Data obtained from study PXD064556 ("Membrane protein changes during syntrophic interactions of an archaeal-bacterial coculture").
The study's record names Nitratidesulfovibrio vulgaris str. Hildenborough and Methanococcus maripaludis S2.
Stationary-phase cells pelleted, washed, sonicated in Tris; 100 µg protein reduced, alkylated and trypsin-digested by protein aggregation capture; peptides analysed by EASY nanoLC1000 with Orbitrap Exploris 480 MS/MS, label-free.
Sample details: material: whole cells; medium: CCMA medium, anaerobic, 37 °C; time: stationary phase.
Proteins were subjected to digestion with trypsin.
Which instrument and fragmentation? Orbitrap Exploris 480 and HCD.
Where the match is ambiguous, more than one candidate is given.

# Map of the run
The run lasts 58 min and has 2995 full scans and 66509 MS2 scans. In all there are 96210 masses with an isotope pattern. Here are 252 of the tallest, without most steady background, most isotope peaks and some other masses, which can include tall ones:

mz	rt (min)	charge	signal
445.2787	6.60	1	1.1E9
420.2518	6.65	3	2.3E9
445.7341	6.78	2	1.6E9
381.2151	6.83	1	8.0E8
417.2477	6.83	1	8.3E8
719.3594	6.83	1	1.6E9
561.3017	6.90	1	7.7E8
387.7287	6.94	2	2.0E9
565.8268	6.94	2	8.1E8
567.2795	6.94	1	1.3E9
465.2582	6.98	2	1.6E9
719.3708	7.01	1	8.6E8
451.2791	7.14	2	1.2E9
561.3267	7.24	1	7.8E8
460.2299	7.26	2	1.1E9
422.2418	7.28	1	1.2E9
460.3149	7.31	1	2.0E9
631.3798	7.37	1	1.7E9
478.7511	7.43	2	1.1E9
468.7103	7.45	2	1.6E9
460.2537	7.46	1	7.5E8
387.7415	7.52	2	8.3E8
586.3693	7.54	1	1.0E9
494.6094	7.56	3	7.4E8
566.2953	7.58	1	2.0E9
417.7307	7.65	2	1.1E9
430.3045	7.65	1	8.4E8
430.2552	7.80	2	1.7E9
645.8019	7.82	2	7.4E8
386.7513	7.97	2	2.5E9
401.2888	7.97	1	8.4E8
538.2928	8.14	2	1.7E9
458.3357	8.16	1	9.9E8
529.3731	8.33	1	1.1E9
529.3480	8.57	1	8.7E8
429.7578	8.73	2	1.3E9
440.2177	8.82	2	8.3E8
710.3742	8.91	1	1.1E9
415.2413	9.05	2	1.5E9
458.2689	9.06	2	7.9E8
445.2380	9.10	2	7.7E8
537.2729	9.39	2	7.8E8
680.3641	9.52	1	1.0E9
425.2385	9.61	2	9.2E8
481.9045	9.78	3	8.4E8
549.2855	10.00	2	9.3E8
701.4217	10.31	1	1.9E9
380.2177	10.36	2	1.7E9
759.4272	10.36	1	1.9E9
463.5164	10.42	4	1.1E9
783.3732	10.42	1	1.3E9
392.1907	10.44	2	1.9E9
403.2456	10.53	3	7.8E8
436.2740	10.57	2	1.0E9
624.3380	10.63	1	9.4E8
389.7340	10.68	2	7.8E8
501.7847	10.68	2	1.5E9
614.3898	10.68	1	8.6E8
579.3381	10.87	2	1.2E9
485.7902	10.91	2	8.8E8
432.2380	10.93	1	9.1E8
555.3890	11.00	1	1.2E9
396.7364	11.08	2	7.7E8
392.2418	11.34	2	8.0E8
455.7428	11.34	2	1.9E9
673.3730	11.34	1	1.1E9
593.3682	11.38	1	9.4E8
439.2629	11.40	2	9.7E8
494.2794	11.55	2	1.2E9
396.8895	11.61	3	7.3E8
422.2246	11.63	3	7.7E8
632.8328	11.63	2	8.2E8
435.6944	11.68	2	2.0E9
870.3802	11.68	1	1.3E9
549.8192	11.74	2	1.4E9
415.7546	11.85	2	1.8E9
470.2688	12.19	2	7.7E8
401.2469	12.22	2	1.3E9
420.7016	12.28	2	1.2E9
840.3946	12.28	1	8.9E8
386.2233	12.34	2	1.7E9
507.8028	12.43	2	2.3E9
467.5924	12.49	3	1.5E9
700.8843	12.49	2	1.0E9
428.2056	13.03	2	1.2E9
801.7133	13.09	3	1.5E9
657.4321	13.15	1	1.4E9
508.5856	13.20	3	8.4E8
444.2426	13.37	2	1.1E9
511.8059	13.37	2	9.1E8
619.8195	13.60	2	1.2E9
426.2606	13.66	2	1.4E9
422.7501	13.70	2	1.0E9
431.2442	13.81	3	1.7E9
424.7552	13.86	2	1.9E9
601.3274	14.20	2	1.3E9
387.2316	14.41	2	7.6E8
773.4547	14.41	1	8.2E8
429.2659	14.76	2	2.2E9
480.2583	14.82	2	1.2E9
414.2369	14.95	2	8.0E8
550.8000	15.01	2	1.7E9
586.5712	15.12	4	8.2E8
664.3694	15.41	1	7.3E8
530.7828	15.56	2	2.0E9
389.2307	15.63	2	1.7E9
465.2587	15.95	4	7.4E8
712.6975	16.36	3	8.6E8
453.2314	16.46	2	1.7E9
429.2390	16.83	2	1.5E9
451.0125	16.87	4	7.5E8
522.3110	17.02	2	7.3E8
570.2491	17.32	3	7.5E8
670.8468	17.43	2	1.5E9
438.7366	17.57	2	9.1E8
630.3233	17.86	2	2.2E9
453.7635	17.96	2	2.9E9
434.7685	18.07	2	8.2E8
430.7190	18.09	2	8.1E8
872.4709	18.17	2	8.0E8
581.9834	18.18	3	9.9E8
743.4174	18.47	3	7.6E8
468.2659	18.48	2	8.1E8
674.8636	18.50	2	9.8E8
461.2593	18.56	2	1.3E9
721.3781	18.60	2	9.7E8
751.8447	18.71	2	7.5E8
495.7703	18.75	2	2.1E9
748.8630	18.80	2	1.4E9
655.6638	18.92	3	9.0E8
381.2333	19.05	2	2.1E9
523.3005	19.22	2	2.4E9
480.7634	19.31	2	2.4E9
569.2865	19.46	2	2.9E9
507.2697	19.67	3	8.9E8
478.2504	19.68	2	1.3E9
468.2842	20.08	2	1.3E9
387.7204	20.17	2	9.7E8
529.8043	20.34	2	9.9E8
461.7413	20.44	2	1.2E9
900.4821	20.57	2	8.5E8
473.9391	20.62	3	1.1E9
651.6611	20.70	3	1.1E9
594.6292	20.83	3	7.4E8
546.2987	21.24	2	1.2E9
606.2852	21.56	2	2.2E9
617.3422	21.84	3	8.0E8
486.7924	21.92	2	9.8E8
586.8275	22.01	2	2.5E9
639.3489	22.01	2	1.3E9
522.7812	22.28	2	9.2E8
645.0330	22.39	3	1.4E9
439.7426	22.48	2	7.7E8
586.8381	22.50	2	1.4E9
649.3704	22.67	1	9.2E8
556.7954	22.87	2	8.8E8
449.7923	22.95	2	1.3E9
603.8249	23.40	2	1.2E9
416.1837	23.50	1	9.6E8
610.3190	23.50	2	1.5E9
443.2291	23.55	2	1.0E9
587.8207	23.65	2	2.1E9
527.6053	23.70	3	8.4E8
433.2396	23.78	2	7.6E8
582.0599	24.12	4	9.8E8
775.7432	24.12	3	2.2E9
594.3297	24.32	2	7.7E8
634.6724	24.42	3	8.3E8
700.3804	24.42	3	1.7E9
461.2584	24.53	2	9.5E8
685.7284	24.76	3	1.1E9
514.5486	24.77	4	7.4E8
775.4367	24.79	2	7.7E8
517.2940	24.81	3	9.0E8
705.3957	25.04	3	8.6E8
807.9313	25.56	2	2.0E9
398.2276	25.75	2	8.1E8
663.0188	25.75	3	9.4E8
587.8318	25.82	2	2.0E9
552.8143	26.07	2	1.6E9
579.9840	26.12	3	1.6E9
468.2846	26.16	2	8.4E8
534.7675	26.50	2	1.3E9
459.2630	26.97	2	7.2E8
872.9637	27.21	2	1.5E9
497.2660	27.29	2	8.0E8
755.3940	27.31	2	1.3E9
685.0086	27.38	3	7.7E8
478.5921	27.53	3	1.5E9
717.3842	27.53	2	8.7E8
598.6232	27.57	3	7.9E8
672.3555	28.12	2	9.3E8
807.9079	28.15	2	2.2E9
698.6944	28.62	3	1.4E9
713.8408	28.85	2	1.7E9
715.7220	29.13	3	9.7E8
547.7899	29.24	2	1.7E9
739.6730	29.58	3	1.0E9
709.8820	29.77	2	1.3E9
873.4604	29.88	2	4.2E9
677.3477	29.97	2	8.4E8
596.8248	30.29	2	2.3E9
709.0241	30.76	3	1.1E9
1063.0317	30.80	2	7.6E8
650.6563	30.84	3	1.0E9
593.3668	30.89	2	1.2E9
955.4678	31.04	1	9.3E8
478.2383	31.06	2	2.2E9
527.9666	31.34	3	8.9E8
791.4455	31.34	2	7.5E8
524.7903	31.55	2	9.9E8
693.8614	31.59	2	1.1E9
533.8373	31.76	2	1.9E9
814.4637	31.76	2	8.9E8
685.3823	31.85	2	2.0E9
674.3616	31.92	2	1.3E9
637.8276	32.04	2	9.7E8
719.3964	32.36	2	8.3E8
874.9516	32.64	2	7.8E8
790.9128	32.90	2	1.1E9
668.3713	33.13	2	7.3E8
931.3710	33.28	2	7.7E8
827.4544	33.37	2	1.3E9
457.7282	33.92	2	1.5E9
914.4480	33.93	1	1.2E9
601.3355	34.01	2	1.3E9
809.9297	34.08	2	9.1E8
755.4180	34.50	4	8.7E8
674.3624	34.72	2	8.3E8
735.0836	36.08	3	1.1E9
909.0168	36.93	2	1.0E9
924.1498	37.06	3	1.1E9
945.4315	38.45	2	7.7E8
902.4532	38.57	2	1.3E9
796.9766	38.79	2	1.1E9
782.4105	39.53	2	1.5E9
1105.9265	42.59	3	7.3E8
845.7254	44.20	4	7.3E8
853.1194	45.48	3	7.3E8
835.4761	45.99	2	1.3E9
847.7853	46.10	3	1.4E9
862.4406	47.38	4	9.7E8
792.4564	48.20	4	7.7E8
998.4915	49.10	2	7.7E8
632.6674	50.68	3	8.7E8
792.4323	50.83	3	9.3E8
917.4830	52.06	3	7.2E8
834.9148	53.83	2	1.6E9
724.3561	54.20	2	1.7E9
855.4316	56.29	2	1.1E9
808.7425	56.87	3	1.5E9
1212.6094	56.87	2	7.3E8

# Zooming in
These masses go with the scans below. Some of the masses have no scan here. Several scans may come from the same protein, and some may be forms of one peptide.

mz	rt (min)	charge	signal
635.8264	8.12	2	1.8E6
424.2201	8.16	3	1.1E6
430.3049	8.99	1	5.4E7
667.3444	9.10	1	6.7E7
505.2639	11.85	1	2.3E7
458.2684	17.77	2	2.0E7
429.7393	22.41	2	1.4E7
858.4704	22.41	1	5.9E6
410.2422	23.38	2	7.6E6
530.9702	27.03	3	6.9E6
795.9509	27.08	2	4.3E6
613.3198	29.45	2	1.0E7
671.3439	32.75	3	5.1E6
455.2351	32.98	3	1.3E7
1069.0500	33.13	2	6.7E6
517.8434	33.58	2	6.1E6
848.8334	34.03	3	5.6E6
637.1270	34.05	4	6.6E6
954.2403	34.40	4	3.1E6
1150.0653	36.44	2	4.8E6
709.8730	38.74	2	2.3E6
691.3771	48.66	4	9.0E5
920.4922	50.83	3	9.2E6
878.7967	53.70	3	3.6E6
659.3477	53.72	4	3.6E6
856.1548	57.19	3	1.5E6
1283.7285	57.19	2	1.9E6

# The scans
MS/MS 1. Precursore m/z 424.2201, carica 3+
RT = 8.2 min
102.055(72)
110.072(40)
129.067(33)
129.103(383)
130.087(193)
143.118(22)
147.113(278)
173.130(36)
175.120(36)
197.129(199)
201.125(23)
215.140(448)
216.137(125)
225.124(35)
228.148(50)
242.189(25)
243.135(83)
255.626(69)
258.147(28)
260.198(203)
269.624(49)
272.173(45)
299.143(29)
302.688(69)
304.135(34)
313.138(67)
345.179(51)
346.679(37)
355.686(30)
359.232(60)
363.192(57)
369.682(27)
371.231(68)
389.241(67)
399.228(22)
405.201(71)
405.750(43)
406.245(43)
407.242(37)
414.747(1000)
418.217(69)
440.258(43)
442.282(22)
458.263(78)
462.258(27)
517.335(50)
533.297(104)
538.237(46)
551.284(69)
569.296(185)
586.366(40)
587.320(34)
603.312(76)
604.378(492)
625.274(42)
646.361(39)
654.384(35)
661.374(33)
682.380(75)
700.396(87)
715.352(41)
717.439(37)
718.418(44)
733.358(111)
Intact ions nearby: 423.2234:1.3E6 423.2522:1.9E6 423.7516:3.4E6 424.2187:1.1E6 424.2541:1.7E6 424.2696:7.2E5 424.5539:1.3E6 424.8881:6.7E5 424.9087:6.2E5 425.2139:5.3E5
Marked peaks: 147.113 = y1+, 363.192 = y3+, 462.258 = y4+, 533.297 = y5+, 538.237 = b4+, 269.624 = b4++, 625.274 = b5+, 313.138 = b5++, 369.682 = b6++, 405.201 = b7++, 129.103 = y1-H2O+, 130.087 = y1-NH3+, 258.147 = y2-H2O+, 345.179 = y3-H2O+, 304.135 = b5-H2O++, 418.217 = prec-H2O+++, 371.231 = internal SIAV, 102.055 = immonium E, 110.072 = immonium H
Rank 1: DREHSIAVSEK
Certainty: 99%
Lower-ranked matches: none
Source protein: NYN domain-containing protein (MMP1050, Q6LYE1, Methanococcus maripaludis)

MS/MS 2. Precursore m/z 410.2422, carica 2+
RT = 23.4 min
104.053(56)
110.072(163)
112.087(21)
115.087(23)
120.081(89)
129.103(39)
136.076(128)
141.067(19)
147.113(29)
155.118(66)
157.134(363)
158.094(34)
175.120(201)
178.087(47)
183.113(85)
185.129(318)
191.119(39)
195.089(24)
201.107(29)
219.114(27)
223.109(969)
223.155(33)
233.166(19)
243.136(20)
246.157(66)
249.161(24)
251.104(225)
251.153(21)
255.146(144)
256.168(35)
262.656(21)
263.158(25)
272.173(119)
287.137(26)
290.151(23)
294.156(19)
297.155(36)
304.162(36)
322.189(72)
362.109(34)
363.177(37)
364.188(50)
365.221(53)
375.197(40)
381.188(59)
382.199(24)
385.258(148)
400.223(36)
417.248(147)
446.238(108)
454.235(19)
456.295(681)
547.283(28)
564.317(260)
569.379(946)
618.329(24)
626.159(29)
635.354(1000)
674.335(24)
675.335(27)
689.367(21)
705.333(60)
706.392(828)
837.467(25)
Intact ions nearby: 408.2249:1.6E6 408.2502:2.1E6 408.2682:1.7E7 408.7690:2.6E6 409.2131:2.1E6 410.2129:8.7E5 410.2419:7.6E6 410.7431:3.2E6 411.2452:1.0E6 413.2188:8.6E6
Marked peaks: 175.120 = y1+, 304.162 = y2+, 417.248 = y3+, 564.317 = y4+, 635.354 = y5+, 706.392 = y6+, 185.129 = b2+, 256.168 = b3+, 158.094 = y1-NH3+, 287.137 = y2-NH3+, 400.223 = y3-NH3+, 618.329 = y5-NH3+, 689.367 = y6-NH3+, 157.134 = a2+, 191.119 = internal AF-CO, 219.114 = internal AF, 243.136 = internal LE, 290.151 = internal AAF, 112.087 = immonium R-NH3, 120.081 = immonium F
Rank 1: IAAFLER
Certainty: 95%
Lower-ranked matches: none
Source protein: Sun protein (sun, Q725R1, Nitratidesulfovibrio vulgaris)

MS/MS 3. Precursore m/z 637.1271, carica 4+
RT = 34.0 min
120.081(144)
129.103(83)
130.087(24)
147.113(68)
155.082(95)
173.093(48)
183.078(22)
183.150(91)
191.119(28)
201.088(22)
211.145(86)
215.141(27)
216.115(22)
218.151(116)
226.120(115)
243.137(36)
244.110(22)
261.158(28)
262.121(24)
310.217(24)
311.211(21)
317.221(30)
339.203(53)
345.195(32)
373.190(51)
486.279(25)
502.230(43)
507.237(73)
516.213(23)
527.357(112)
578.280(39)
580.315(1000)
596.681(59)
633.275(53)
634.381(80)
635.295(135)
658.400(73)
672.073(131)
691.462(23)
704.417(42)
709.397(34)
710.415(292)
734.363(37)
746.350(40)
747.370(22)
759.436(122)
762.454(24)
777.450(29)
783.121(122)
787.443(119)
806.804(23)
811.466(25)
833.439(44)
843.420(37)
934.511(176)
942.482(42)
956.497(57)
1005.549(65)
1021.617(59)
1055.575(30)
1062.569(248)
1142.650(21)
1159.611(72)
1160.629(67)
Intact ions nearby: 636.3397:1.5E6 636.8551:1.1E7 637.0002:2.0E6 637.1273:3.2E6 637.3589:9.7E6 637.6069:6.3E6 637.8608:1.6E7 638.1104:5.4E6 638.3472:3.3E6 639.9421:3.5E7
Marked peaks: 507.237 = y5+, 578.280 = y6+, 635.295 = y7+, 734.363 = y8+, 833.439 = y9+, 1142.650 = y12+, 762.454 = y16++, 243.137 = b2+, 811.466 = b7+, 1021.617 = b9+, 215.141 = a2+
Rank 1: LEELGRLPLPGVKPLVVVGAGGSMR isolated at M+1
Certainty: 90%
Lower-ranked matches: none
Source protein: Alcohol dehydrogenase, iron-containing (DVU_2885, Q727H0, Nitratidesulfovibrio vulgaris)

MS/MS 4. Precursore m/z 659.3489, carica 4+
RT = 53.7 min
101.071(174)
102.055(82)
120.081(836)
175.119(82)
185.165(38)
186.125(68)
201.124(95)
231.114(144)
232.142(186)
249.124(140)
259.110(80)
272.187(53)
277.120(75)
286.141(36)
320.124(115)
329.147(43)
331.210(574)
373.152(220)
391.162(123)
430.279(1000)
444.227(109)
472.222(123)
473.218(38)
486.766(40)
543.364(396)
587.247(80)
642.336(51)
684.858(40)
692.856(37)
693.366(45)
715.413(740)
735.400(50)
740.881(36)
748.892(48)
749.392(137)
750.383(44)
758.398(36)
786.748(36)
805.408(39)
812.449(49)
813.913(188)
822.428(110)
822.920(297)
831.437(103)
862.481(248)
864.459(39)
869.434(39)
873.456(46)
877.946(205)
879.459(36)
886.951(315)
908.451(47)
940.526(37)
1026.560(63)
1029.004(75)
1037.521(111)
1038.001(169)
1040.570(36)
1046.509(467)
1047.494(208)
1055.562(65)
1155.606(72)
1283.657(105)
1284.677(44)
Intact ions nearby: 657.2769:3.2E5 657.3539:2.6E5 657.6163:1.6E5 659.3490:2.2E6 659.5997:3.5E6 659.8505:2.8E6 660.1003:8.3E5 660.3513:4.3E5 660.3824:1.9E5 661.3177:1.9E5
Marked peaks: 175.119 = y1+, 232.142 = y2+, 331.210 = y3+, 430.279 = y4+, 543.364 = y5+, 272.187 = y5++, 715.413 = y7+, 862.481 = y8+, 786.748 = y21+++, 277.120 = b2+, 391.162 = b3+, 758.398 = b13++, 822.920 = b14++, 886.951 = b15++, 1046.509 = b18++, 486.766 = y9-H2O++, 259.110 = b2-H2O+, 373.152 = b3-H2O+, 472.222 = b4-H2O+, 587.247 = b5-H2O+, 692.856 = b12-H2O++, 749.392 = b13-H2O++, 813.913 = b14-H2O++, 877.946 = b15-H2O++, 1038.001 = b18-NH3++, 102.055 = a1+, 249.124 = a2+, 286.141 = internal GDI, 320.124 = internal FGD, 329.147 = internal NVD, 101.071 = immonium Q, 120.081 = immonium F
Rank 1: EFNVDLDKVRDALEQFGDIVVGR
Certainty: 99%
Lower-ranked matches: none
Source protein: NYN domain-containing protein (MMP1050, Q6LYE1, Methanococcus maripaludis)

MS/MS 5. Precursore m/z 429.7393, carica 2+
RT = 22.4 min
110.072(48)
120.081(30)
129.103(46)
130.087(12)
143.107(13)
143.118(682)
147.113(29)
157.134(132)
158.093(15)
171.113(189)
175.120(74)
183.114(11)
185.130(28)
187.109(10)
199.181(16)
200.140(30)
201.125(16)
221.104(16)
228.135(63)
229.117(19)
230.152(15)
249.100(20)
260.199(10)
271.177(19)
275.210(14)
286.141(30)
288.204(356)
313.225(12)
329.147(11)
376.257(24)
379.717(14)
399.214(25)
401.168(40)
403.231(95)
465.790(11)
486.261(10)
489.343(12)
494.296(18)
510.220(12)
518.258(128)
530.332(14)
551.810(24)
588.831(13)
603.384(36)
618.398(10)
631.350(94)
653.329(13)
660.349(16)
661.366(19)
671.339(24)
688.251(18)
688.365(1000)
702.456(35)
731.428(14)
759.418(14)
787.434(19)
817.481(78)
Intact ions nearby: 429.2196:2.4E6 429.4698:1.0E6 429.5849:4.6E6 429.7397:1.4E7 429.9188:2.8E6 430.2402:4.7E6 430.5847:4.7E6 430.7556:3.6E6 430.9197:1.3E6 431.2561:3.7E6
Marked peaks: 175.120 = y1+, 288.204 = y2+, 403.231 = y3+, 518.258 = y4+, 631.350 = y5+, 688.365 = y6+, 787.434 = y7+, 171.113 = b2+, 228.135 = b3+, 158.093 = y1-NH3+, 271.177 = y2-NH3+, 671.339 = y6-NH3+, 143.118 = a2+, 200.140 = a3+, 201.125 = internal LD-CO, 229.117 = internal LD, 286.141 = internal GLD, 401.168 = internal GLDD
Rank 1: AVGLDDLR
Certainty: 99%
Lower-ranked matches: none
Source protein: Alcohol dehydrogenase, iron-containing (DVU_2885, Q727H0, Nitratidesulfovibrio vulgaris)
Looks chimeric with: ALDGLDVNITKK/3 at m/z 429.58, with 147.113 = y1+, 185.130 = b2+, 275.210 = y2+, 376.257 = y3+, 489.343 = y4+, 603.384 = y5+, 702.456 = y6+, 817.481 = y7+

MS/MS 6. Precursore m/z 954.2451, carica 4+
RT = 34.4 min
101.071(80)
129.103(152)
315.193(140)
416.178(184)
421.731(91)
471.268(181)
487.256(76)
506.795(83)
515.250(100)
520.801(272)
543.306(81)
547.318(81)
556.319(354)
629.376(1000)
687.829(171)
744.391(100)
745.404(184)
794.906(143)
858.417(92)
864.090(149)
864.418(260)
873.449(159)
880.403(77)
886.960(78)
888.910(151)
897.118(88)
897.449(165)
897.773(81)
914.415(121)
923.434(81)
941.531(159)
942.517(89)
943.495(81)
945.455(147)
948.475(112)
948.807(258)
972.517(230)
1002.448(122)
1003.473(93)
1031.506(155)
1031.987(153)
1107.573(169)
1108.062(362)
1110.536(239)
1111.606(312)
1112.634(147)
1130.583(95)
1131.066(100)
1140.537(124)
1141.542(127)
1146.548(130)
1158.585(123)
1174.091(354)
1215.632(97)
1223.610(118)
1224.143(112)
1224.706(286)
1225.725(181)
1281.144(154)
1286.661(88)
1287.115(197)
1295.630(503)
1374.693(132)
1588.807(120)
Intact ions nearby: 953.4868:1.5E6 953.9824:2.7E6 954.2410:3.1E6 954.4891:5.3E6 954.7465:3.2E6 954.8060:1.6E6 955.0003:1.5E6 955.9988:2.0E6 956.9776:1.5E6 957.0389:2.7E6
Marked peaks: 1588.807 = y13+, 794.906 = y13++, 1031.506 = y18++, 1110.536 = y20++, 1295.630 = y24++, 864.090 = y24+++, 745.404 = b7+, 421.731 = b8++, 941.531 = b9+, 471.268 = b9++, 520.801 = b10++, 556.319 = b11++, 1224.706 = b12+, 129.103 = y1-H2O+, 487.256 = y4-H2O+, 1287.115 = y24-NH3++, 547.318 = b11-H2O++, 101.071 = immonium Q, 864.418 = y24+++ 13C
Rank 1: TPQHPALPVVAIPTTAGTGTEADPWTVVTRDETQEK
Certainty: 90%
Lower-ranked matches: none
Source protein: Alcohol dehydrogenase, iron-containing (DVU_2885, Q727H0, Nitratidesulfovibrio vulgaris)
Looks chimeric with: ATQDVSNEMIREISSDIVEDPRTGAK/3 at m/z 954.47, with 416.178 = b4+, 515.250 = b5+, 629.376 = y6+, 873.449 = y8+, 972.517 = y9+, 1374.693 = y13+

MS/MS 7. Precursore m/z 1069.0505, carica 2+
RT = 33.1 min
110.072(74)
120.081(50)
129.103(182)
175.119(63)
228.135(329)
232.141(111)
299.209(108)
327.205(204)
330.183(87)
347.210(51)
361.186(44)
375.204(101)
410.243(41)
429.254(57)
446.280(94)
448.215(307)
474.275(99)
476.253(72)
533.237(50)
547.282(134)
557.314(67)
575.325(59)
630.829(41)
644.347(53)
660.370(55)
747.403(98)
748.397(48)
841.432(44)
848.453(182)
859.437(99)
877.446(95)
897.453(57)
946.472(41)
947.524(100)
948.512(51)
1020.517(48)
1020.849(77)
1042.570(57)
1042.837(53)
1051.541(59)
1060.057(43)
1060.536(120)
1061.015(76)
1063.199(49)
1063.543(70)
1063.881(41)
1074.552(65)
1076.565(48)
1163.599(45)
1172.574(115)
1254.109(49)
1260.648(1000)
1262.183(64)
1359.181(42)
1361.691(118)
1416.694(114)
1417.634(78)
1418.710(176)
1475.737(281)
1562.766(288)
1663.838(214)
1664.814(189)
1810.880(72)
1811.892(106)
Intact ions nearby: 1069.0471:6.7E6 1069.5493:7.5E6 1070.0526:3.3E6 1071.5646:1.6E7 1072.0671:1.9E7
Marked peaks: 175.119 = y1+, 232.141 = y2+, 361.186 = y3+, 448.215 = y4+, 547.282 = y5+, 660.370 = y6+, 747.403 = y7+, 848.453 = y8+, 947.524 = y9+, 1076.565 = y10+, 1163.599 = y11+, 1260.648 = y12+, 630.829 = y12++, 1361.691 = y13+, 1418.710 = y14+, 1475.737 = y15+, 1562.766 = y16+, 1663.838 = y17+, 1810.880 = y18+, 228.135 = b3+, 327.205 = b4+, 474.275 = b5+, 575.325 = b6+, 877.446 = b10+, 946.472 = y19-H2O++, 557.314 = b6-H2O+, 644.347 = b7-H2O+, 859.437 = b10-H2O+, 1172.574 = b13-H2O+, 299.209 = a4+, 446.280 = a5+, 1060.057 = prec-H2O++, 1060.536 = prec-NH3++, 120.081 = immonium F, 1811.892 = y18+ 13C
Rank 1: AGVVFTSGGTPSEVTSLVSEGR
Certainty: 99%
Lower-ranked matches: none
Source protein: Sun protein (sun, Q725R1, Nitratidesulfovibrio vulgaris)

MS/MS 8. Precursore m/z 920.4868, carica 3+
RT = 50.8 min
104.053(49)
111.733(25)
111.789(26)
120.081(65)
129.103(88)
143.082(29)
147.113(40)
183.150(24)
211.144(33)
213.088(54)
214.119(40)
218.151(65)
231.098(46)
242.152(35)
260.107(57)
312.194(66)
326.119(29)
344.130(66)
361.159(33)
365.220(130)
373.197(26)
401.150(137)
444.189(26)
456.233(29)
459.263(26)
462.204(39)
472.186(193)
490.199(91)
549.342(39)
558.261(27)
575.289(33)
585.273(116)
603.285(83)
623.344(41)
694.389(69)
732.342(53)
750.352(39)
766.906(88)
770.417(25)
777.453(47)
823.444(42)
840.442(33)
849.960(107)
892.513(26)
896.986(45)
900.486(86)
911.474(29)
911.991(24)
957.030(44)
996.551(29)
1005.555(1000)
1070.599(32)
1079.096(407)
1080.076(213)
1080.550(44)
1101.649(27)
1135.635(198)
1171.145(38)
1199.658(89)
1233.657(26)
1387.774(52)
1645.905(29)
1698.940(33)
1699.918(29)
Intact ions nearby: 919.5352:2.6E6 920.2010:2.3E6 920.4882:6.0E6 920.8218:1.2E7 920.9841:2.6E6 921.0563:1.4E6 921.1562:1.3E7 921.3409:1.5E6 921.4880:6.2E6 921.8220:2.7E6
Marked peaks: 147.113 = y1+, 218.151 = y2+, 365.220 = y3+, 549.342 = y5+, 777.453 = y7+, 1387.774 = y12+, 694.389 = y12++, 849.960 = y15++, 900.486 = y16++, 957.030 = y17++, 1005.555 = y18++, 1079.096 = y19++, 1135.635 = y20++, 1171.145 = y21++, 1199.658 = y22++, 231.098 = b2+, 490.199 = b5+, 603.285 = b6+, 750.352 = b7+, 129.103 = y1-H2O+, 996.551 = y18-H2O++, 213.088 = b2-H2O+, 344.130 = b3-H2O+, 401.150 = b4-H2O+, 472.186 = b5-H2O+, 585.273 = b6-H2O+, 732.342 = b7-H2O+, 462.204 = a5+, 575.289 = a6+, 183.150 = internal PL-CO, 211.144 = internal PL, 242.152 = internal GAL, 260.107 = internal MGA, 312.194 = internal PLT, 361.159 = internal TMGA, 459.263 = internal FPLT, 623.344 = internal PLTPVD, 104.053 = immonium M, 120.081 = immonium F
Rank 1: ETMGALFPLTPVDLRPEDVEAIFAK
Certainty: 99%
Lower-ranked matches: none
Source protein: Alcohol dehydrogenase, iron-containing (DVU_2885, Q727H0, Nitratidesulfovibrio vulgaris)

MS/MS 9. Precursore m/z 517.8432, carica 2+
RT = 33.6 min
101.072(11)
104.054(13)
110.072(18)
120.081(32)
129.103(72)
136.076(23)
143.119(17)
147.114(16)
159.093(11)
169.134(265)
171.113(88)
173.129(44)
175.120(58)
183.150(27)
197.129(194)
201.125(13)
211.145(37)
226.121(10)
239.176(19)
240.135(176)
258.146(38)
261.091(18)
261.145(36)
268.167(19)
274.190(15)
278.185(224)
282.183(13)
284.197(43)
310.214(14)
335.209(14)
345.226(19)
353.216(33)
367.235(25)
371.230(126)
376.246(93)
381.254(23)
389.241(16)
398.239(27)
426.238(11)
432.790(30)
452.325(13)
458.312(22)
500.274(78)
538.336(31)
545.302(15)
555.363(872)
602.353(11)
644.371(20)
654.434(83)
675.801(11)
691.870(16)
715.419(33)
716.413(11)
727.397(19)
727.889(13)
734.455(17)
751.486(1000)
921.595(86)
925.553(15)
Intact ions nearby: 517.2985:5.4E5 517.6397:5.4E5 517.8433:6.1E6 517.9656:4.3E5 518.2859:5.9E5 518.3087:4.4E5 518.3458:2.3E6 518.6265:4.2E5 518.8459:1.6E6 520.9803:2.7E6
Marked peaks: 175.120 = y1+, 274.190 = y2+, 345.226 = y3+, 458.312 = y4+, 555.363 = y5+, 278.185 = y5++, 654.434 = y6+, 751.486 = y7+, 376.246 = y7++, 432.790 = y8++, 921.595 = y9+, 171.113 = b2+, 284.197 = b3+, 381.254 = b4+, 538.336 = y5-NH3+, 734.455 = y7-NH3+, 143.119 = a2+, 169.134 = internal PV-CO, 183.150 = internal LP-CO, 197.129 = internal PV, 211.145 = internal LP, 268.167 = internal GLP, 282.183 = internal PLA, 310.214 = internal LPV, 367.235 = internal GLPV
Rank 1: LGLPVPLAVR
Certainty: 99%
Lower-ranked matches: none
Source protein: Sun protein (sun, Q725R1, Nitratidesulfovibrio vulgaris)

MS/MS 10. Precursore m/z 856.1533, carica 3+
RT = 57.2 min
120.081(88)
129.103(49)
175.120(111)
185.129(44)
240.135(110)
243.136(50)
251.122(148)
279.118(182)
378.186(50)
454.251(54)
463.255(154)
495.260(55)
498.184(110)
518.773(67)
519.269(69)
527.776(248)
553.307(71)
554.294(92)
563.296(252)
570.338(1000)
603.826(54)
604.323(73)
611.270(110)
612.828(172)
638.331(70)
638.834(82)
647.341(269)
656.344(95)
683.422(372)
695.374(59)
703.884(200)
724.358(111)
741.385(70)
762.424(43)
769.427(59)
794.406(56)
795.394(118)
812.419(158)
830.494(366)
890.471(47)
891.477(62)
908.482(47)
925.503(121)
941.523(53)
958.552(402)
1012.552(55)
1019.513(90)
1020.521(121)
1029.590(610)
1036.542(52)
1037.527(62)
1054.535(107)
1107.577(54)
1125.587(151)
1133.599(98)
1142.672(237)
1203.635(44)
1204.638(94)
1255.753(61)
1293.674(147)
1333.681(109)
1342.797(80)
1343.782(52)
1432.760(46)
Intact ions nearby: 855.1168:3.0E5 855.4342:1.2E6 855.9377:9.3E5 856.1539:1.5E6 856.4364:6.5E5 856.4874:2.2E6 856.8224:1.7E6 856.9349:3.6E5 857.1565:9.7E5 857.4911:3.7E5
Marked peaks: 175.120 = y1+, 570.338 = y5+, 683.422 = y6+, 830.494 = y7+, 958.552 = y8+, 1029.590 = y9+, 1142.672 = y10+, 1255.753 = y11+, 1342.797 = y12+, 741.385 = b7+, 812.419 = b8+, 925.503 = b9+, 1125.587 = b11+, 553.307 = y5-NH3+, 941.523 = y8-NH3+, 498.184 = b5-NH3+, 611.270 = b6-NH3+, 724.358 = b7-NH3+, 794.406 = b8-H2O+, 795.394 = b8-NH3+, 908.482 = b9-NH3+, 1036.542 = b10-H2O+, 1037.527 = b10-NH3+, 1107.577 = b11-H2O+, 1293.674 = b13-H2O+, 185.129 = internal LA, 243.136 = internal LE, 120.081 = immonium F
Rank 1: QPSSDLLALEAVSLLAQFLPQAVR
Certainty: 99%
Lower-ranked matches: none
Source protein: Alcohol dehydrogenase, iron-containing (DVU_2885, Q727H0, Nitratidesulfovibrio vulgaris)
Looks chimeric with: MFVEALEEIAMDIAK/2 at m/z 855.43, with 279.118 = b2+, 378.186 = b3+, 890.471 = y8+, 1019.513 = y9+, 1203.635 = y11+

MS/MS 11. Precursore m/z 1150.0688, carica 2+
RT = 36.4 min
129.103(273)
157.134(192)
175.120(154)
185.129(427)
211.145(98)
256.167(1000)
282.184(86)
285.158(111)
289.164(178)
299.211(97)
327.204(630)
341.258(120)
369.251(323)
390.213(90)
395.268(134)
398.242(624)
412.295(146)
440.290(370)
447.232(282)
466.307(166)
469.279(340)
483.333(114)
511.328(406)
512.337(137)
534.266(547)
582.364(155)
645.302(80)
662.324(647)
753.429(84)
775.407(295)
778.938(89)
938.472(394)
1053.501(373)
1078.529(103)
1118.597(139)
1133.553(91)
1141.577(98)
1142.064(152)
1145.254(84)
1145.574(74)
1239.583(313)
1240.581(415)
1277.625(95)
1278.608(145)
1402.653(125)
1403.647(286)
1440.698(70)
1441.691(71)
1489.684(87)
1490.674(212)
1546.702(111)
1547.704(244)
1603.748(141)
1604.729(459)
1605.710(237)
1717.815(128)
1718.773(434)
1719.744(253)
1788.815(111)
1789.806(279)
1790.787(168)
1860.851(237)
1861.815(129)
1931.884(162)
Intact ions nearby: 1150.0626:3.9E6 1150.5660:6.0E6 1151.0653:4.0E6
Marked peaks: 175.120 = y1+, 289.164 = y3+, 390.213 = y4+, 447.232 = y5+, 534.266 = y6+, 662.324 = y7+, 775.407 = y8+, 938.472 = y9+, 1053.501 = y10+, 1239.583 = y11+, 1402.653 = y12+, 1489.684 = y13+, 1546.702 = y14+, 1788.815 = y17+, 185.129 = b2+, 256.167 = b3+, 369.251 = b4+, 440.290 = b5+, 511.328 = b6+, 582.364 = b7+, 753.429 = b9+, 645.302 = y7-NH3+, 157.134 = a2+, 341.258 = a4+, 412.295 = a5+, 483.333 = a6+, 327.204 = internal ALAA, 1240.581 = y11+ 13C
Rank 1: AIALAAANGGSYWDYIQSGTGGR
Certainty: 99%
Lower-ranked matches: none
Source protein: Alcohol dehydrogenase, iron-containing (DVU_2885, Q727H0, Nitratidesulfovibrio vulgaris)

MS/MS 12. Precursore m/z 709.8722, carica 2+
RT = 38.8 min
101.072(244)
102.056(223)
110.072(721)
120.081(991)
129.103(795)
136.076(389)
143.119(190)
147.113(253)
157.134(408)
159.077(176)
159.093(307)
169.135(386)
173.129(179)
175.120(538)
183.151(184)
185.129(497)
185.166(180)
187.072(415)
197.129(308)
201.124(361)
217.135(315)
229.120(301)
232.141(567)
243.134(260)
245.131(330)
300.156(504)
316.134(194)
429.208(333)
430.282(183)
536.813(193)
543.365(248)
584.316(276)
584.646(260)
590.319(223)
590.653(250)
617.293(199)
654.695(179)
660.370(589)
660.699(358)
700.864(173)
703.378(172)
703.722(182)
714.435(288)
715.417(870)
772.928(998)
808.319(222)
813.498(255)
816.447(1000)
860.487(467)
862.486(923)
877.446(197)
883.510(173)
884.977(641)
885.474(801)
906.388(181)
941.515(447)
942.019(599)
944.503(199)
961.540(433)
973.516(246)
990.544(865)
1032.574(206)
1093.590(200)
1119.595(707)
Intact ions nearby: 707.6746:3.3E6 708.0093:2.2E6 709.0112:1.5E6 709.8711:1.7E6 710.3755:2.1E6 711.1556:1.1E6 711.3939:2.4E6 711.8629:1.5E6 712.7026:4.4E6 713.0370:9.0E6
Relative to scan 4, this peptide measures about 1215.64 Da lighter. Recurring here: that scan's y1+, y2+, y4+, y5+, y7+ and y8+.
Marked peaks: 175.120 = y1+, 232.141 = y2+, 430.282 = y4+, 543.365 = y5+, 715.417 = y7+, 862.486 = y8+, 990.544 = y9+, 1119.595 = y10+, 187.072 = b2+, 300.156 = b3+, 429.208 = b4+, 973.516 = y9-NH3+, 159.077 = a2+, 700.864 = prec-H2O++, 101.072 = immonium Q, 102.056 = immonium E, 120.081 = immonium F
Rank 1: DALEQFGDIVVGR
Certainty: 99%
Lower-ranked matches: none
Source protein: NYN domain-containing protein (MMP1050, Q6LYE1, Methanococcus maripaludis)

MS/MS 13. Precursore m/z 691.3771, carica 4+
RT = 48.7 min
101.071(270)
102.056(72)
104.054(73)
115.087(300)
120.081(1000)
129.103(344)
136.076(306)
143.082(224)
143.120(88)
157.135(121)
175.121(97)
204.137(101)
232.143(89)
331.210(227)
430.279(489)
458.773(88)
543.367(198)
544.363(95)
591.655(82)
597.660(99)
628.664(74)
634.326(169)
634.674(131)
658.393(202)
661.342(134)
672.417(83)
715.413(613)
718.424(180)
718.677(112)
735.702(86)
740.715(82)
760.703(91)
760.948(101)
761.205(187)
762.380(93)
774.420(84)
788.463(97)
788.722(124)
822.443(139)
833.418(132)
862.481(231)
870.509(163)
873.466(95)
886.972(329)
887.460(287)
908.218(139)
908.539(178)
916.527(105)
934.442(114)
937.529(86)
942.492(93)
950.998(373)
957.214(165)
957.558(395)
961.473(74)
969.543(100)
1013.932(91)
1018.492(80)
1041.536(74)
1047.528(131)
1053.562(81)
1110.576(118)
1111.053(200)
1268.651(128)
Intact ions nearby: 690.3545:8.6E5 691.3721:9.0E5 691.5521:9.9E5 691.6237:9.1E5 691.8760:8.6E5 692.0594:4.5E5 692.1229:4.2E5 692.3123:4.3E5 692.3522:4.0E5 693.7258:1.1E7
Against scan 4, this peptide measures about 128.11 Da heavier. Shared peaks include scan 4's y1+, y2+, y3+, y4+, y5+, y7+ and y8+. Moved by the same mass, divided by the ion's charge: scan 4's b13++ to 822.443 (b14++ here), b14++ to 886.972 (b15++ here), b15++ to 950.998 (b16++ here), b18++ to 1110.576 (b19++ here).
Marked peaks: 175.121 = y1+, 232.143 = y2+, 331.210 = y3+, 430.279 = y4+, 543.367 = y5+, 658.393 = y6+, 715.413 = y7+, 862.481 = y8+, 961.473 = b8+, 822.443 = b14++, 886.972 = b15++, 591.655 = b15+++, 950.998 = b16++, 634.326 = b16+++, 1110.576 = b19++, 740.715 = b19+++, 942.492 = b16-NH3++, 101.071 = immonium Q, 102.056 = immonium E, 120.081 = immonium F
Rank 1: KEFNVDLDKVRDALEQFGDIVVGR
Certainty: 90%
Lower-ranked matches: none
Source protein: NYN domain-containing protein (MMP1050, Q6LYE1, Methanococcus maripaludis)

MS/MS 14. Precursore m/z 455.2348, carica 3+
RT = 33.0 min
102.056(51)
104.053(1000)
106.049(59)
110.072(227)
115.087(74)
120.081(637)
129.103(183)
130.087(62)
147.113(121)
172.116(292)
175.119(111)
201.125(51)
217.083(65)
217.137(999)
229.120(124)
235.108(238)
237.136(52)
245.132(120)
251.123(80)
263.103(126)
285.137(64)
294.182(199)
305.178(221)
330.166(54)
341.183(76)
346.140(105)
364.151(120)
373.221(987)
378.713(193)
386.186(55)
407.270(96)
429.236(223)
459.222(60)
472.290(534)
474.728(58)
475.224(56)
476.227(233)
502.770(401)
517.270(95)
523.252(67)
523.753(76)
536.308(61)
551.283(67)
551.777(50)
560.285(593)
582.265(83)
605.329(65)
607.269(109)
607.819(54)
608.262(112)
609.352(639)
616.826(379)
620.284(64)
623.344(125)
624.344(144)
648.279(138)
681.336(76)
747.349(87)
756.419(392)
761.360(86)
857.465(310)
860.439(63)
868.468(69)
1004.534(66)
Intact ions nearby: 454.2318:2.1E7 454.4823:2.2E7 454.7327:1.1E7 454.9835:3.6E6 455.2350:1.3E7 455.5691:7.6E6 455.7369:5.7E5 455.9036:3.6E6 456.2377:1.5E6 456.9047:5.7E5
Marked peaks: 175.119 = y1+, 373.221 = y3+, 472.290 = y4+, 609.352 = y5+, 305.178 = y5++, 756.419 = y6+, 378.713 = y6++, 857.465 = y7+, 429.236 = y7++, 1004.534 = y8+, 502.770 = y8++, 560.285 = y9++, 616.826 = y10++, 245.132 = b2+, 551.283 = y9-H2O++, 551.777 = y9-NH3++, 607.819 = y10-H2O++, 217.137 = a2+, 201.125 = internal LD-CO, 229.120 = internal LD, 235.108 = internal DF-CO, 237.136 = internal HV, 263.103 = internal DF, 285.137 = internal FH, 346.140 = internal DFT-H2O, 364.151 = internal DFT, 386.186 = internal TFH, 104.053 = immonium M, 110.072 = immonium H, 120.081 = immonium F
Rank 1: MLDFTFHVPTR
Certainty: 99%
Lower-ranked matches: none
Source protein: Alcohol dehydrogenase, iron-containing (DVU_2885, Q727H0, Nitratidesulfovibrio vulgaris)

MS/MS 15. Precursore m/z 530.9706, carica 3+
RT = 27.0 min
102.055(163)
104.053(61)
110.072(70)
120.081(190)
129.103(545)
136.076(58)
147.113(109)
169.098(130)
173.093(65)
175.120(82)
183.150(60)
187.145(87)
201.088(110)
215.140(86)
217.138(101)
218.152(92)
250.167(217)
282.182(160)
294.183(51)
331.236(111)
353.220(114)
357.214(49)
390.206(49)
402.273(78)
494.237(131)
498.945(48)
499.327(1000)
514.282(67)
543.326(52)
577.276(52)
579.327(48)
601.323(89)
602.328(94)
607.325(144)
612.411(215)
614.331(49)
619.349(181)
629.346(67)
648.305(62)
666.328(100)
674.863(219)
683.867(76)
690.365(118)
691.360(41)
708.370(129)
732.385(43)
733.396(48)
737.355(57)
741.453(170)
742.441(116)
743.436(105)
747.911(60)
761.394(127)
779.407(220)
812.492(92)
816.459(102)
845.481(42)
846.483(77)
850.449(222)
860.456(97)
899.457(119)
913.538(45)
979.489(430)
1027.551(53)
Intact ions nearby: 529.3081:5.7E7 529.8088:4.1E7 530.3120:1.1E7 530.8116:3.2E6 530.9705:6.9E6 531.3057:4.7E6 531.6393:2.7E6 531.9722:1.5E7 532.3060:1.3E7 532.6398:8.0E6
Marked peaks: 147.113 = y1+, 218.152 = y2+, 331.236 = y3+, 402.273 = y4+, 499.327 = y5+, 250.167 = y5++, 612.411 = y6+, 741.453 = y7+, 812.492 = y8+, 494.237 = b5+, 607.325 = b6+, 708.370 = b7+, 779.407 = b8+, 390.206 = b8++, 850.449 = b9+, 979.489 = b10+, 129.103 = y1-H2O+, 690.365 = b7-H2O+, 761.394 = b8-H2O+, 579.327 = a6+, 169.098 = internal PA, 173.093 = internal TA, 187.145 = internal IT-CO, 201.088 = internal AE, 215.140 = internal IT, 282.182 = internal IPA, 353.220 = internal PALA, 357.214 = internal ITAA, 102.055 = immonium E, 110.072 = immonium H
Rank 1: LADHGITAAEIPALAK
Certainty: 99%
Lower-ranked matches: none
Source protein: Alcohol dehydrogenase, iron-containing (DVU_2885, Q727H0, Nitratidesulfovibrio vulgaris)

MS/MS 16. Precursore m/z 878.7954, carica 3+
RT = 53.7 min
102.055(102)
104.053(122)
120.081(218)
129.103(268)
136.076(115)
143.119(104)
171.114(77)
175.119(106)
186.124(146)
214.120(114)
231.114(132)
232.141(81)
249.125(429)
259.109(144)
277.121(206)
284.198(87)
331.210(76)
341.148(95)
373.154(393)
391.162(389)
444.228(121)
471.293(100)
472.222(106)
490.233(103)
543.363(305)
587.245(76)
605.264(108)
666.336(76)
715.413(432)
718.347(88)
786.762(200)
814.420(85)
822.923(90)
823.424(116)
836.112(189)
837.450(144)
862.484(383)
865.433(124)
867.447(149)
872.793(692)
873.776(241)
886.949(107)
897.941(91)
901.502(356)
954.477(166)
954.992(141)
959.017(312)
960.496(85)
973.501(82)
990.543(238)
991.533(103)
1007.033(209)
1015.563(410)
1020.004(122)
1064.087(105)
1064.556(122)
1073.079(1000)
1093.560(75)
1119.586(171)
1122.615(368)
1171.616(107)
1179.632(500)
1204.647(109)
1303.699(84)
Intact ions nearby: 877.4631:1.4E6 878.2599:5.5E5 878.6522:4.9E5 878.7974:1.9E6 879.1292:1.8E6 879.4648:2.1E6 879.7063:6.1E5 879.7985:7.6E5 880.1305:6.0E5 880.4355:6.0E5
Same neutral mass as scan 4, at another charge and at about the same time. Shared peaks include scan 4's b15++, y1+, y2+, y3+, y5+, y7+, y8+ and y21+++.
Marked peaks: 175.119 = y1+, 232.141 = y2+, 331.210 = y3+, 543.363 = y5+, 715.413 = y7+, 862.484 = y8+, 990.543 = y9+, 1119.586 = y10+, 1303.699 = y12+, 837.450 = y15++, 901.502 = y16++, 959.017 = y17++, 1015.563 = y18++, 1073.079 = y19++, 1122.615 = y20++, 1179.632 = y21++, 786.762 = y21+++, 277.121 = b2+, 391.162 = b3+, 490.233 = b4+, 605.264 = b5+, 718.347 = b6+, 666.336 = b11++, 822.923 = b14++, 886.949 = b15++, 960.496 = b16++, 973.501 = y9-NH3+, 1007.033 = y18-NH3++, 1064.087 = y19-H2O++, 1064.556 = y19-NH3++, 259.109 = b2-H2O+, 373.154 = b3-H2O+, 472.222 = b4-H2O+, 587.245 = b5-H2O+, 814.420 = b14-NH3++, 102.055 = a1+, 249.125 = a2+, 872.793 = prec-H2O+++, 186.124 = internal NV-CO, 214.120 = internal NV, 120.081 = immonium F, 823.424 = b14++ 13C
Rank 1: EFNVDLDKVRDALEQFGDIVVGR
Certainty: 99%
Lower-ranked matches: none
Source protein: NYN domain-containing protein (MMP1050, Q6LYE1, Methanococcus maripaludis)

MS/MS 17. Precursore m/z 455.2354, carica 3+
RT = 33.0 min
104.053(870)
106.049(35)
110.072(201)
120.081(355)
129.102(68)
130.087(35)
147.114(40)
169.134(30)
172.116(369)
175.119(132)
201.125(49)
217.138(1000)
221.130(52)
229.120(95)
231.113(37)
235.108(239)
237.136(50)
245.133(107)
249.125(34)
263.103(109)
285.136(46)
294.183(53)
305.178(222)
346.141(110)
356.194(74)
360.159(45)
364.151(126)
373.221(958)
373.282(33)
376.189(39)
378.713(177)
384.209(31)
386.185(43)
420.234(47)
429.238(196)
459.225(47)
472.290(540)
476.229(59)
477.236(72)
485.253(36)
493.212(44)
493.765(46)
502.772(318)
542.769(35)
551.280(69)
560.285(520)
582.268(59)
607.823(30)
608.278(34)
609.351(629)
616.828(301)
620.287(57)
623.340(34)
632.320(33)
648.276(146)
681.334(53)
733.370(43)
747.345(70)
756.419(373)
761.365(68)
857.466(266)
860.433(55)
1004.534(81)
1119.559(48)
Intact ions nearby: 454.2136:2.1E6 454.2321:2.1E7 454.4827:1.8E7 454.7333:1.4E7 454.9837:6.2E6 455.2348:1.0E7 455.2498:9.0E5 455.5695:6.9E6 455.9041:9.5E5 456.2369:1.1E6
The same precursor as scan 14 and at about the same time. The peaks in common include scan 14's y6+, y6++, y7+, y7++, y8+, y8++, y9++ and y10++.
Marked peaks: 175.119 = y1+, 373.221 = y3+, 472.290 = y4+, 609.351 = y5+, 305.178 = y5++, 756.419 = y6+, 378.713 = y6++, 857.466 = y7+, 429.238 = y7++, 1004.534 = y8+, 502.772 = y8++, 1119.559 = y9+, 560.285 = y9++, 616.828 = y10++, 245.133 = b2+, 360.159 = b3+, 608.278 = b5+, 356.194 = y3-NH3+, 420.234 = y7-H2O++, 493.765 = y8-H2O++, 551.280 = y9-H2O++, 607.823 = y10-H2O++, 217.138 = a2+, 201.125 = internal LD-CO, 221.130 = internal FT-CO, 229.120 = internal LD, 231.113 = internal FT-H2O, 235.108 = internal DF-CO, 237.136 = internal HV, 249.125 = internal FT, 263.103 = internal DF, 285.136 = internal FH, 346.141 = internal DFT-H2O, 364.151 = internal DFT, 376.189 = internal LDF, 386.185 = internal TFH, 477.236 = internal LDFT, 485.253 = internal TFHV, 104.053 = immonium M, 110.072 = immonium H, 120.081 = immonium F
Rank 1: MLDFTFHVPTR
Certainty: 99%
Lower-ranked matches: none
Source protein: Alcohol dehydrogenase, iron-containing (DVU_2885, Q727H0, Nitratidesulfovibrio vulgaris)

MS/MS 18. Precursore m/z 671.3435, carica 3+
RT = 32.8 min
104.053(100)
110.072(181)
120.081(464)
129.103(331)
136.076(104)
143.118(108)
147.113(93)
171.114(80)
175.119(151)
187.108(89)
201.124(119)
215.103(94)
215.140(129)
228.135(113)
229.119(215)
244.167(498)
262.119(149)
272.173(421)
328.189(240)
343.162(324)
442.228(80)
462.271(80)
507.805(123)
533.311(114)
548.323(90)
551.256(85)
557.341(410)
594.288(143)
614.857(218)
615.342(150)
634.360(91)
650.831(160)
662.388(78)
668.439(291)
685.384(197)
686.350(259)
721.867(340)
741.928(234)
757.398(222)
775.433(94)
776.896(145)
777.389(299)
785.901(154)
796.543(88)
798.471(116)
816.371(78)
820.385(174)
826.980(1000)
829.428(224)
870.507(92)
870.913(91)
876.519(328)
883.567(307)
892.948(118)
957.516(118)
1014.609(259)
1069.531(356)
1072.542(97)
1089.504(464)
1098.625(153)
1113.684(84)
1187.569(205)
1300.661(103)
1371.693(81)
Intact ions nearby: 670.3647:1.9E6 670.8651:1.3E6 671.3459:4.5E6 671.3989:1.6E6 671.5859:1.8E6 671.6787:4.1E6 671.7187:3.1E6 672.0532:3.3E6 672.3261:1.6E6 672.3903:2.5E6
Marked peaks: 175.119 = y1+, 462.271 = y4+, 533.311 = y5+, 757.398 = y7+, 957.516 = y9+, 1072.542 = y10+, 1187.569 = y11+, 594.288 = y11++, 1300.661 = y12+, 650.831 = y12++, 1371.693 = y13+, 686.350 = y13++, 721.867 = y14++, 785.901 = y15++, 892.948 = y17++, 228.135 = b3+, 343.162 = b4+, 442.228 = b5+, 776.896 = y15-H2O++, 777.389 = y15-NH3++, 110.072 = immonium H
Rank 1: AGVDVQAALDDSLSHASLSR
Certainty: 99%
Lower-ranked matches: none
Source protein: Sun protein (sun, Q725R1, Nitratidesulfovibrio vulgaris)

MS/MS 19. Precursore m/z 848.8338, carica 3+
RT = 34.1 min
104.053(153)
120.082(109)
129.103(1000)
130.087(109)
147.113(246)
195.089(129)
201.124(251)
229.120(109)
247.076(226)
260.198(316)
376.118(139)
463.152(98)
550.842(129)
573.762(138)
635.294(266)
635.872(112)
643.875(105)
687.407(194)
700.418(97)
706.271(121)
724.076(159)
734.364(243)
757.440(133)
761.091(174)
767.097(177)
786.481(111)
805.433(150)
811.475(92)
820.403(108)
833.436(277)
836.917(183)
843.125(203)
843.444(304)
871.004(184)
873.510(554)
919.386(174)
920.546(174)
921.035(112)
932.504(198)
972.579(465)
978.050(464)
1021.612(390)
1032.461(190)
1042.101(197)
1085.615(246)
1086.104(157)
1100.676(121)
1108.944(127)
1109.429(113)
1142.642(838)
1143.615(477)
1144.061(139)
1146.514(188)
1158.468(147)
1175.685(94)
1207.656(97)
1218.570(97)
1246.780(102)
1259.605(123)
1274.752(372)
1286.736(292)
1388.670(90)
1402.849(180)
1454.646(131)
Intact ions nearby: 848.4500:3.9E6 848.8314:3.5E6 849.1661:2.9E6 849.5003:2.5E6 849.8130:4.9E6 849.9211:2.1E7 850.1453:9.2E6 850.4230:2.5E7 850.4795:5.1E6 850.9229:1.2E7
Marked peaks: 635.294 = y7+, 734.364 = y8+, 833.436 = y9+, 932.504 = y10+, 1142.642 = y12+, 635.872 = y13++, 811.475 = b7+, 1021.612 = b9+, 1175.685 = b11+, 1274.752 = b12+, 1402.849 = b13+, 104.053 = immonium M
Rank 1: LEELGRLPLPGVKPLVVVGAGGSMR
Certainty: 90%
Lower-ranked matches: none
Source protein: Alcohol dehydrogenase, iron-containing (DVU_2885, Q727H0, Nitratidesulfovibrio vulgaris)

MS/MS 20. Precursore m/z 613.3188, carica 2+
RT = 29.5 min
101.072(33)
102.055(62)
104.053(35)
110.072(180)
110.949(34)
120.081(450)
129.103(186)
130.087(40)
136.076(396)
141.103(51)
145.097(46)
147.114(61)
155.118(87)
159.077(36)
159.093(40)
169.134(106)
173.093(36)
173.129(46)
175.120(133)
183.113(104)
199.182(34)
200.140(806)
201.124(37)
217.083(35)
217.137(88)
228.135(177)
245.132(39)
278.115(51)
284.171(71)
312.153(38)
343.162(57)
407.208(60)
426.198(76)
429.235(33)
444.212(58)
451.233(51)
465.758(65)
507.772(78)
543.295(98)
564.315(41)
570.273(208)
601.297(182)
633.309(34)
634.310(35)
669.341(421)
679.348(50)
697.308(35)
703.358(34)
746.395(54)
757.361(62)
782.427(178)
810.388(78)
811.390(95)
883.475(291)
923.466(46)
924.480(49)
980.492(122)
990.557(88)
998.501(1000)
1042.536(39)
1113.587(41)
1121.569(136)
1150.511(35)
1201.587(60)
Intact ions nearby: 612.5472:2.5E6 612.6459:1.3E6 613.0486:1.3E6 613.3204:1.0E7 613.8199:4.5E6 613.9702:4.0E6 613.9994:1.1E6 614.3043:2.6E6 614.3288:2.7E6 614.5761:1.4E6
Marked peaks: 175.120 = y1+, 407.208 = y3+, 570.273 = y4+, 669.341 = y5+, 782.427 = y6+, 883.475 = y7+, 998.501 = y8+, 228.135 = b2+, 343.162 = b3+, 444.212 = b4+, 980.492 = y8-H2O+, 426.198 = b4-H2O+, 200.140 = a2+, 217.083 = internal DT, 429.235 = internal DTIV, 104.053 = immonium M, 136.076 = immonium Y
Rank 1: NIDTIVYMTR
Certainty: 50%
Lower-ranked matches: NLDTLVYMTR 50%
The sequence fits with Ile and with Leu.
Source protein: NYN domain-containing protein (MMP1050, Q6LYE1, Methanococcus maripaludis)

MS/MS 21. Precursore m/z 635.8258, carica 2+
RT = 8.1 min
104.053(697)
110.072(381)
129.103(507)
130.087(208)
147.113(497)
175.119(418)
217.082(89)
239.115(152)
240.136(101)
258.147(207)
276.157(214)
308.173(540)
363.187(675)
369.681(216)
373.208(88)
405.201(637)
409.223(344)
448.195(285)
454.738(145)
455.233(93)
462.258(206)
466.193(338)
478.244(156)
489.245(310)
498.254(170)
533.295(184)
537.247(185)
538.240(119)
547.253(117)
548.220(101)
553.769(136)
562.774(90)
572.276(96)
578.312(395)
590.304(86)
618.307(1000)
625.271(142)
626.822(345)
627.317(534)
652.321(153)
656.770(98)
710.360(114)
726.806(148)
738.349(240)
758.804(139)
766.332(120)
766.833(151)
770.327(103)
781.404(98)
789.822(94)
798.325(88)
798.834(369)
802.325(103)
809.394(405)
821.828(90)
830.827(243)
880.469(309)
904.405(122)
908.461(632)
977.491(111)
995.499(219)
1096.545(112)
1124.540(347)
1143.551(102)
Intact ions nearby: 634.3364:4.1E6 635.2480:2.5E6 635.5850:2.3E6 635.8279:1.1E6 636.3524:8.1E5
The same neutral mass as scan 1, at another charge and at about the same time. Shared peaks include that scan's b4+, b5+, b6++, b7++, y1+, y3+, y4+ and y5+.
Marked peaks: 147.113 = y1+, 276.157 = y2+, 363.187 = y3+, 462.258 = y4+, 533.295 = y5+, 578.312 = y10++, 538.240 = b4+, 625.271 = b5+, 738.349 = b6+, 369.681 = b6++, 809.394 = b7+, 405.201 = b7++, 908.461 = b8+, 454.738 = b8++, 995.499 = b9+, 498.254 = b9++, 1124.540 = b10+, 562.774 = b10++, 129.103 = y1-H2O+, 130.087 = y1-NH3+, 258.147 = y2-H2O+, 977.491 = b9-H2O+, 489.245 = b9-H2O++, 553.769 = b10-H2O++, 710.360 = a6+, 781.404 = a7+, 880.469 = a8+, 1096.545 = a10+, 626.822 = prec-H2O++, 627.317 = prec-NH3++, 217.082 = internal SE, 409.223 = internal HSIA, 110.072 = immonium H
Rank 1: DREHSIAVSEK
Certainty: 98%
Lower-ranked matches: none
Source protein: NYN domain-containing protein (MMP1050, Q6LYE1, Methanococcus maripaludis)

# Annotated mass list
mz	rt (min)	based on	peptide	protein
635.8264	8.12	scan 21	DREHSIAVSEK	NYN domain-containing protein (Q6LYE1)
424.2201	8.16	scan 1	DREHSIAVSEK	NYN domain-containing protein (Q6LYE1)
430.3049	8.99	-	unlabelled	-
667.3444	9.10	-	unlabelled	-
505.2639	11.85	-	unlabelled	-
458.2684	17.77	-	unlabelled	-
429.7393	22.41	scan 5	AVGLDDLR	Alcohol dehydrogenase, iron-containing (Q727H0)
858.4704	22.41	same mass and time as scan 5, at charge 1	AVGLDDLR	Alcohol dehydrogenase, iron-containing (Q727H0)
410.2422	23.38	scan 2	IAAFLER	sun
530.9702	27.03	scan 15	LADHGITAAEIPALAK	Alcohol dehydrogenase, iron-containing (Q727H0)
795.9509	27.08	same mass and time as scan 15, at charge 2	LADHGITAAEIPALAK	Alcohol dehydrogenase, iron-containing (Q727H0)
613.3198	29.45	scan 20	NIDTIVYMTR (I or L uncertain)	NYN domain-containing protein (Q6LYE1)
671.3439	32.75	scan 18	AGVDVQAALDDSLSHASLSR	sun
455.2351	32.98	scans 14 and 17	MLDFTFHVPTR	Alcohol dehydrogenase, iron-containing (Q727H0)
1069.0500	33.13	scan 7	AGVVFTSGGTPSEVTSLVSEGR	sun
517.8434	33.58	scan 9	LGLPVPLAVR	sun
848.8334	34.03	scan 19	LEELGRLPLPGVKPLVVVGAGGSMR	Alcohol dehydrogenase, iron-containing (Q727H0)
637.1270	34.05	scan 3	LEELGRLPLPGVKPLVVVGAGGSMR isolated at M+1	Alcohol dehydrogenase, iron-containing (Q727H0)
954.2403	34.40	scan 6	TPQHPALPVVAIPTTAGTGTEADPWTVVTRDETQEK	Alcohol dehydrogenase, iron-containing (Q727H0)
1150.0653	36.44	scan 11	AIALAAANGGSYWDYIQSGTGGR	Alcohol dehydrogenase, iron-containing (Q727H0)
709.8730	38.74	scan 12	DALEQFGDIVVGR	NYN domain-containing protein (Q6LYE1)
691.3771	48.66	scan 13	KEFNVDLDKVRDALEQFGDIVVGR	NYN domain-containing protein (Q6LYE1)
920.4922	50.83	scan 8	ETMGALFPLTPVDLRPEDVEAIFAK	Alcohol dehydrogenase, iron-containing (Q727H0)
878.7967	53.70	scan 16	EFNVDLDKVRDALEQFGDIVVGR	NYN domain-containing protein (Q6LYE1)
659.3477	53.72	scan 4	EFNVDLDKVRDALEQFGDIVVGR	NYN domain-containing protein (Q6LYE1)
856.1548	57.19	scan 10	QPSSDLLALEAVSLLAQFLPQAVR	Alcohol dehydrogenase, iron-containing (Q727H0)
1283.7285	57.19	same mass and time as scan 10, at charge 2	QPSSDLLALEAVSLLAQFLPQAVR	Alcohol dehydrogenase, iron-containing (Q727H0)

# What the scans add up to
- Scans 1, 4, 12, 13, 16, 20 and 21: 5 peptides of NYN domain-containing protein (MMP1050, Q6LYE1, Methanococcus maripaludis). These scans cover residues 35-58, 103-112 and 170-180 of its 215 residues.
- Scans 2, 7, 9 and 18: 4 peptides of Sun protein (sun, Q725R1, Nitratidesulfovibrio vulgaris). These scans cover residues 50-69, 248-269, 335-344 and 471-477 of its 507 residues.
- Scans 3, 5, 6, 8, 10, 11, 14, 15, 17 and 19: 8 peptides of Alcohol dehydrogenase, iron-containing (DVU_2885, Q727H0, Nitratidesulfovibrio vulgaris). These scans cover residues 1-11, 19-43, 106-128, 130-165, 214-237, 339-362 and 366-390 of its 397 residues.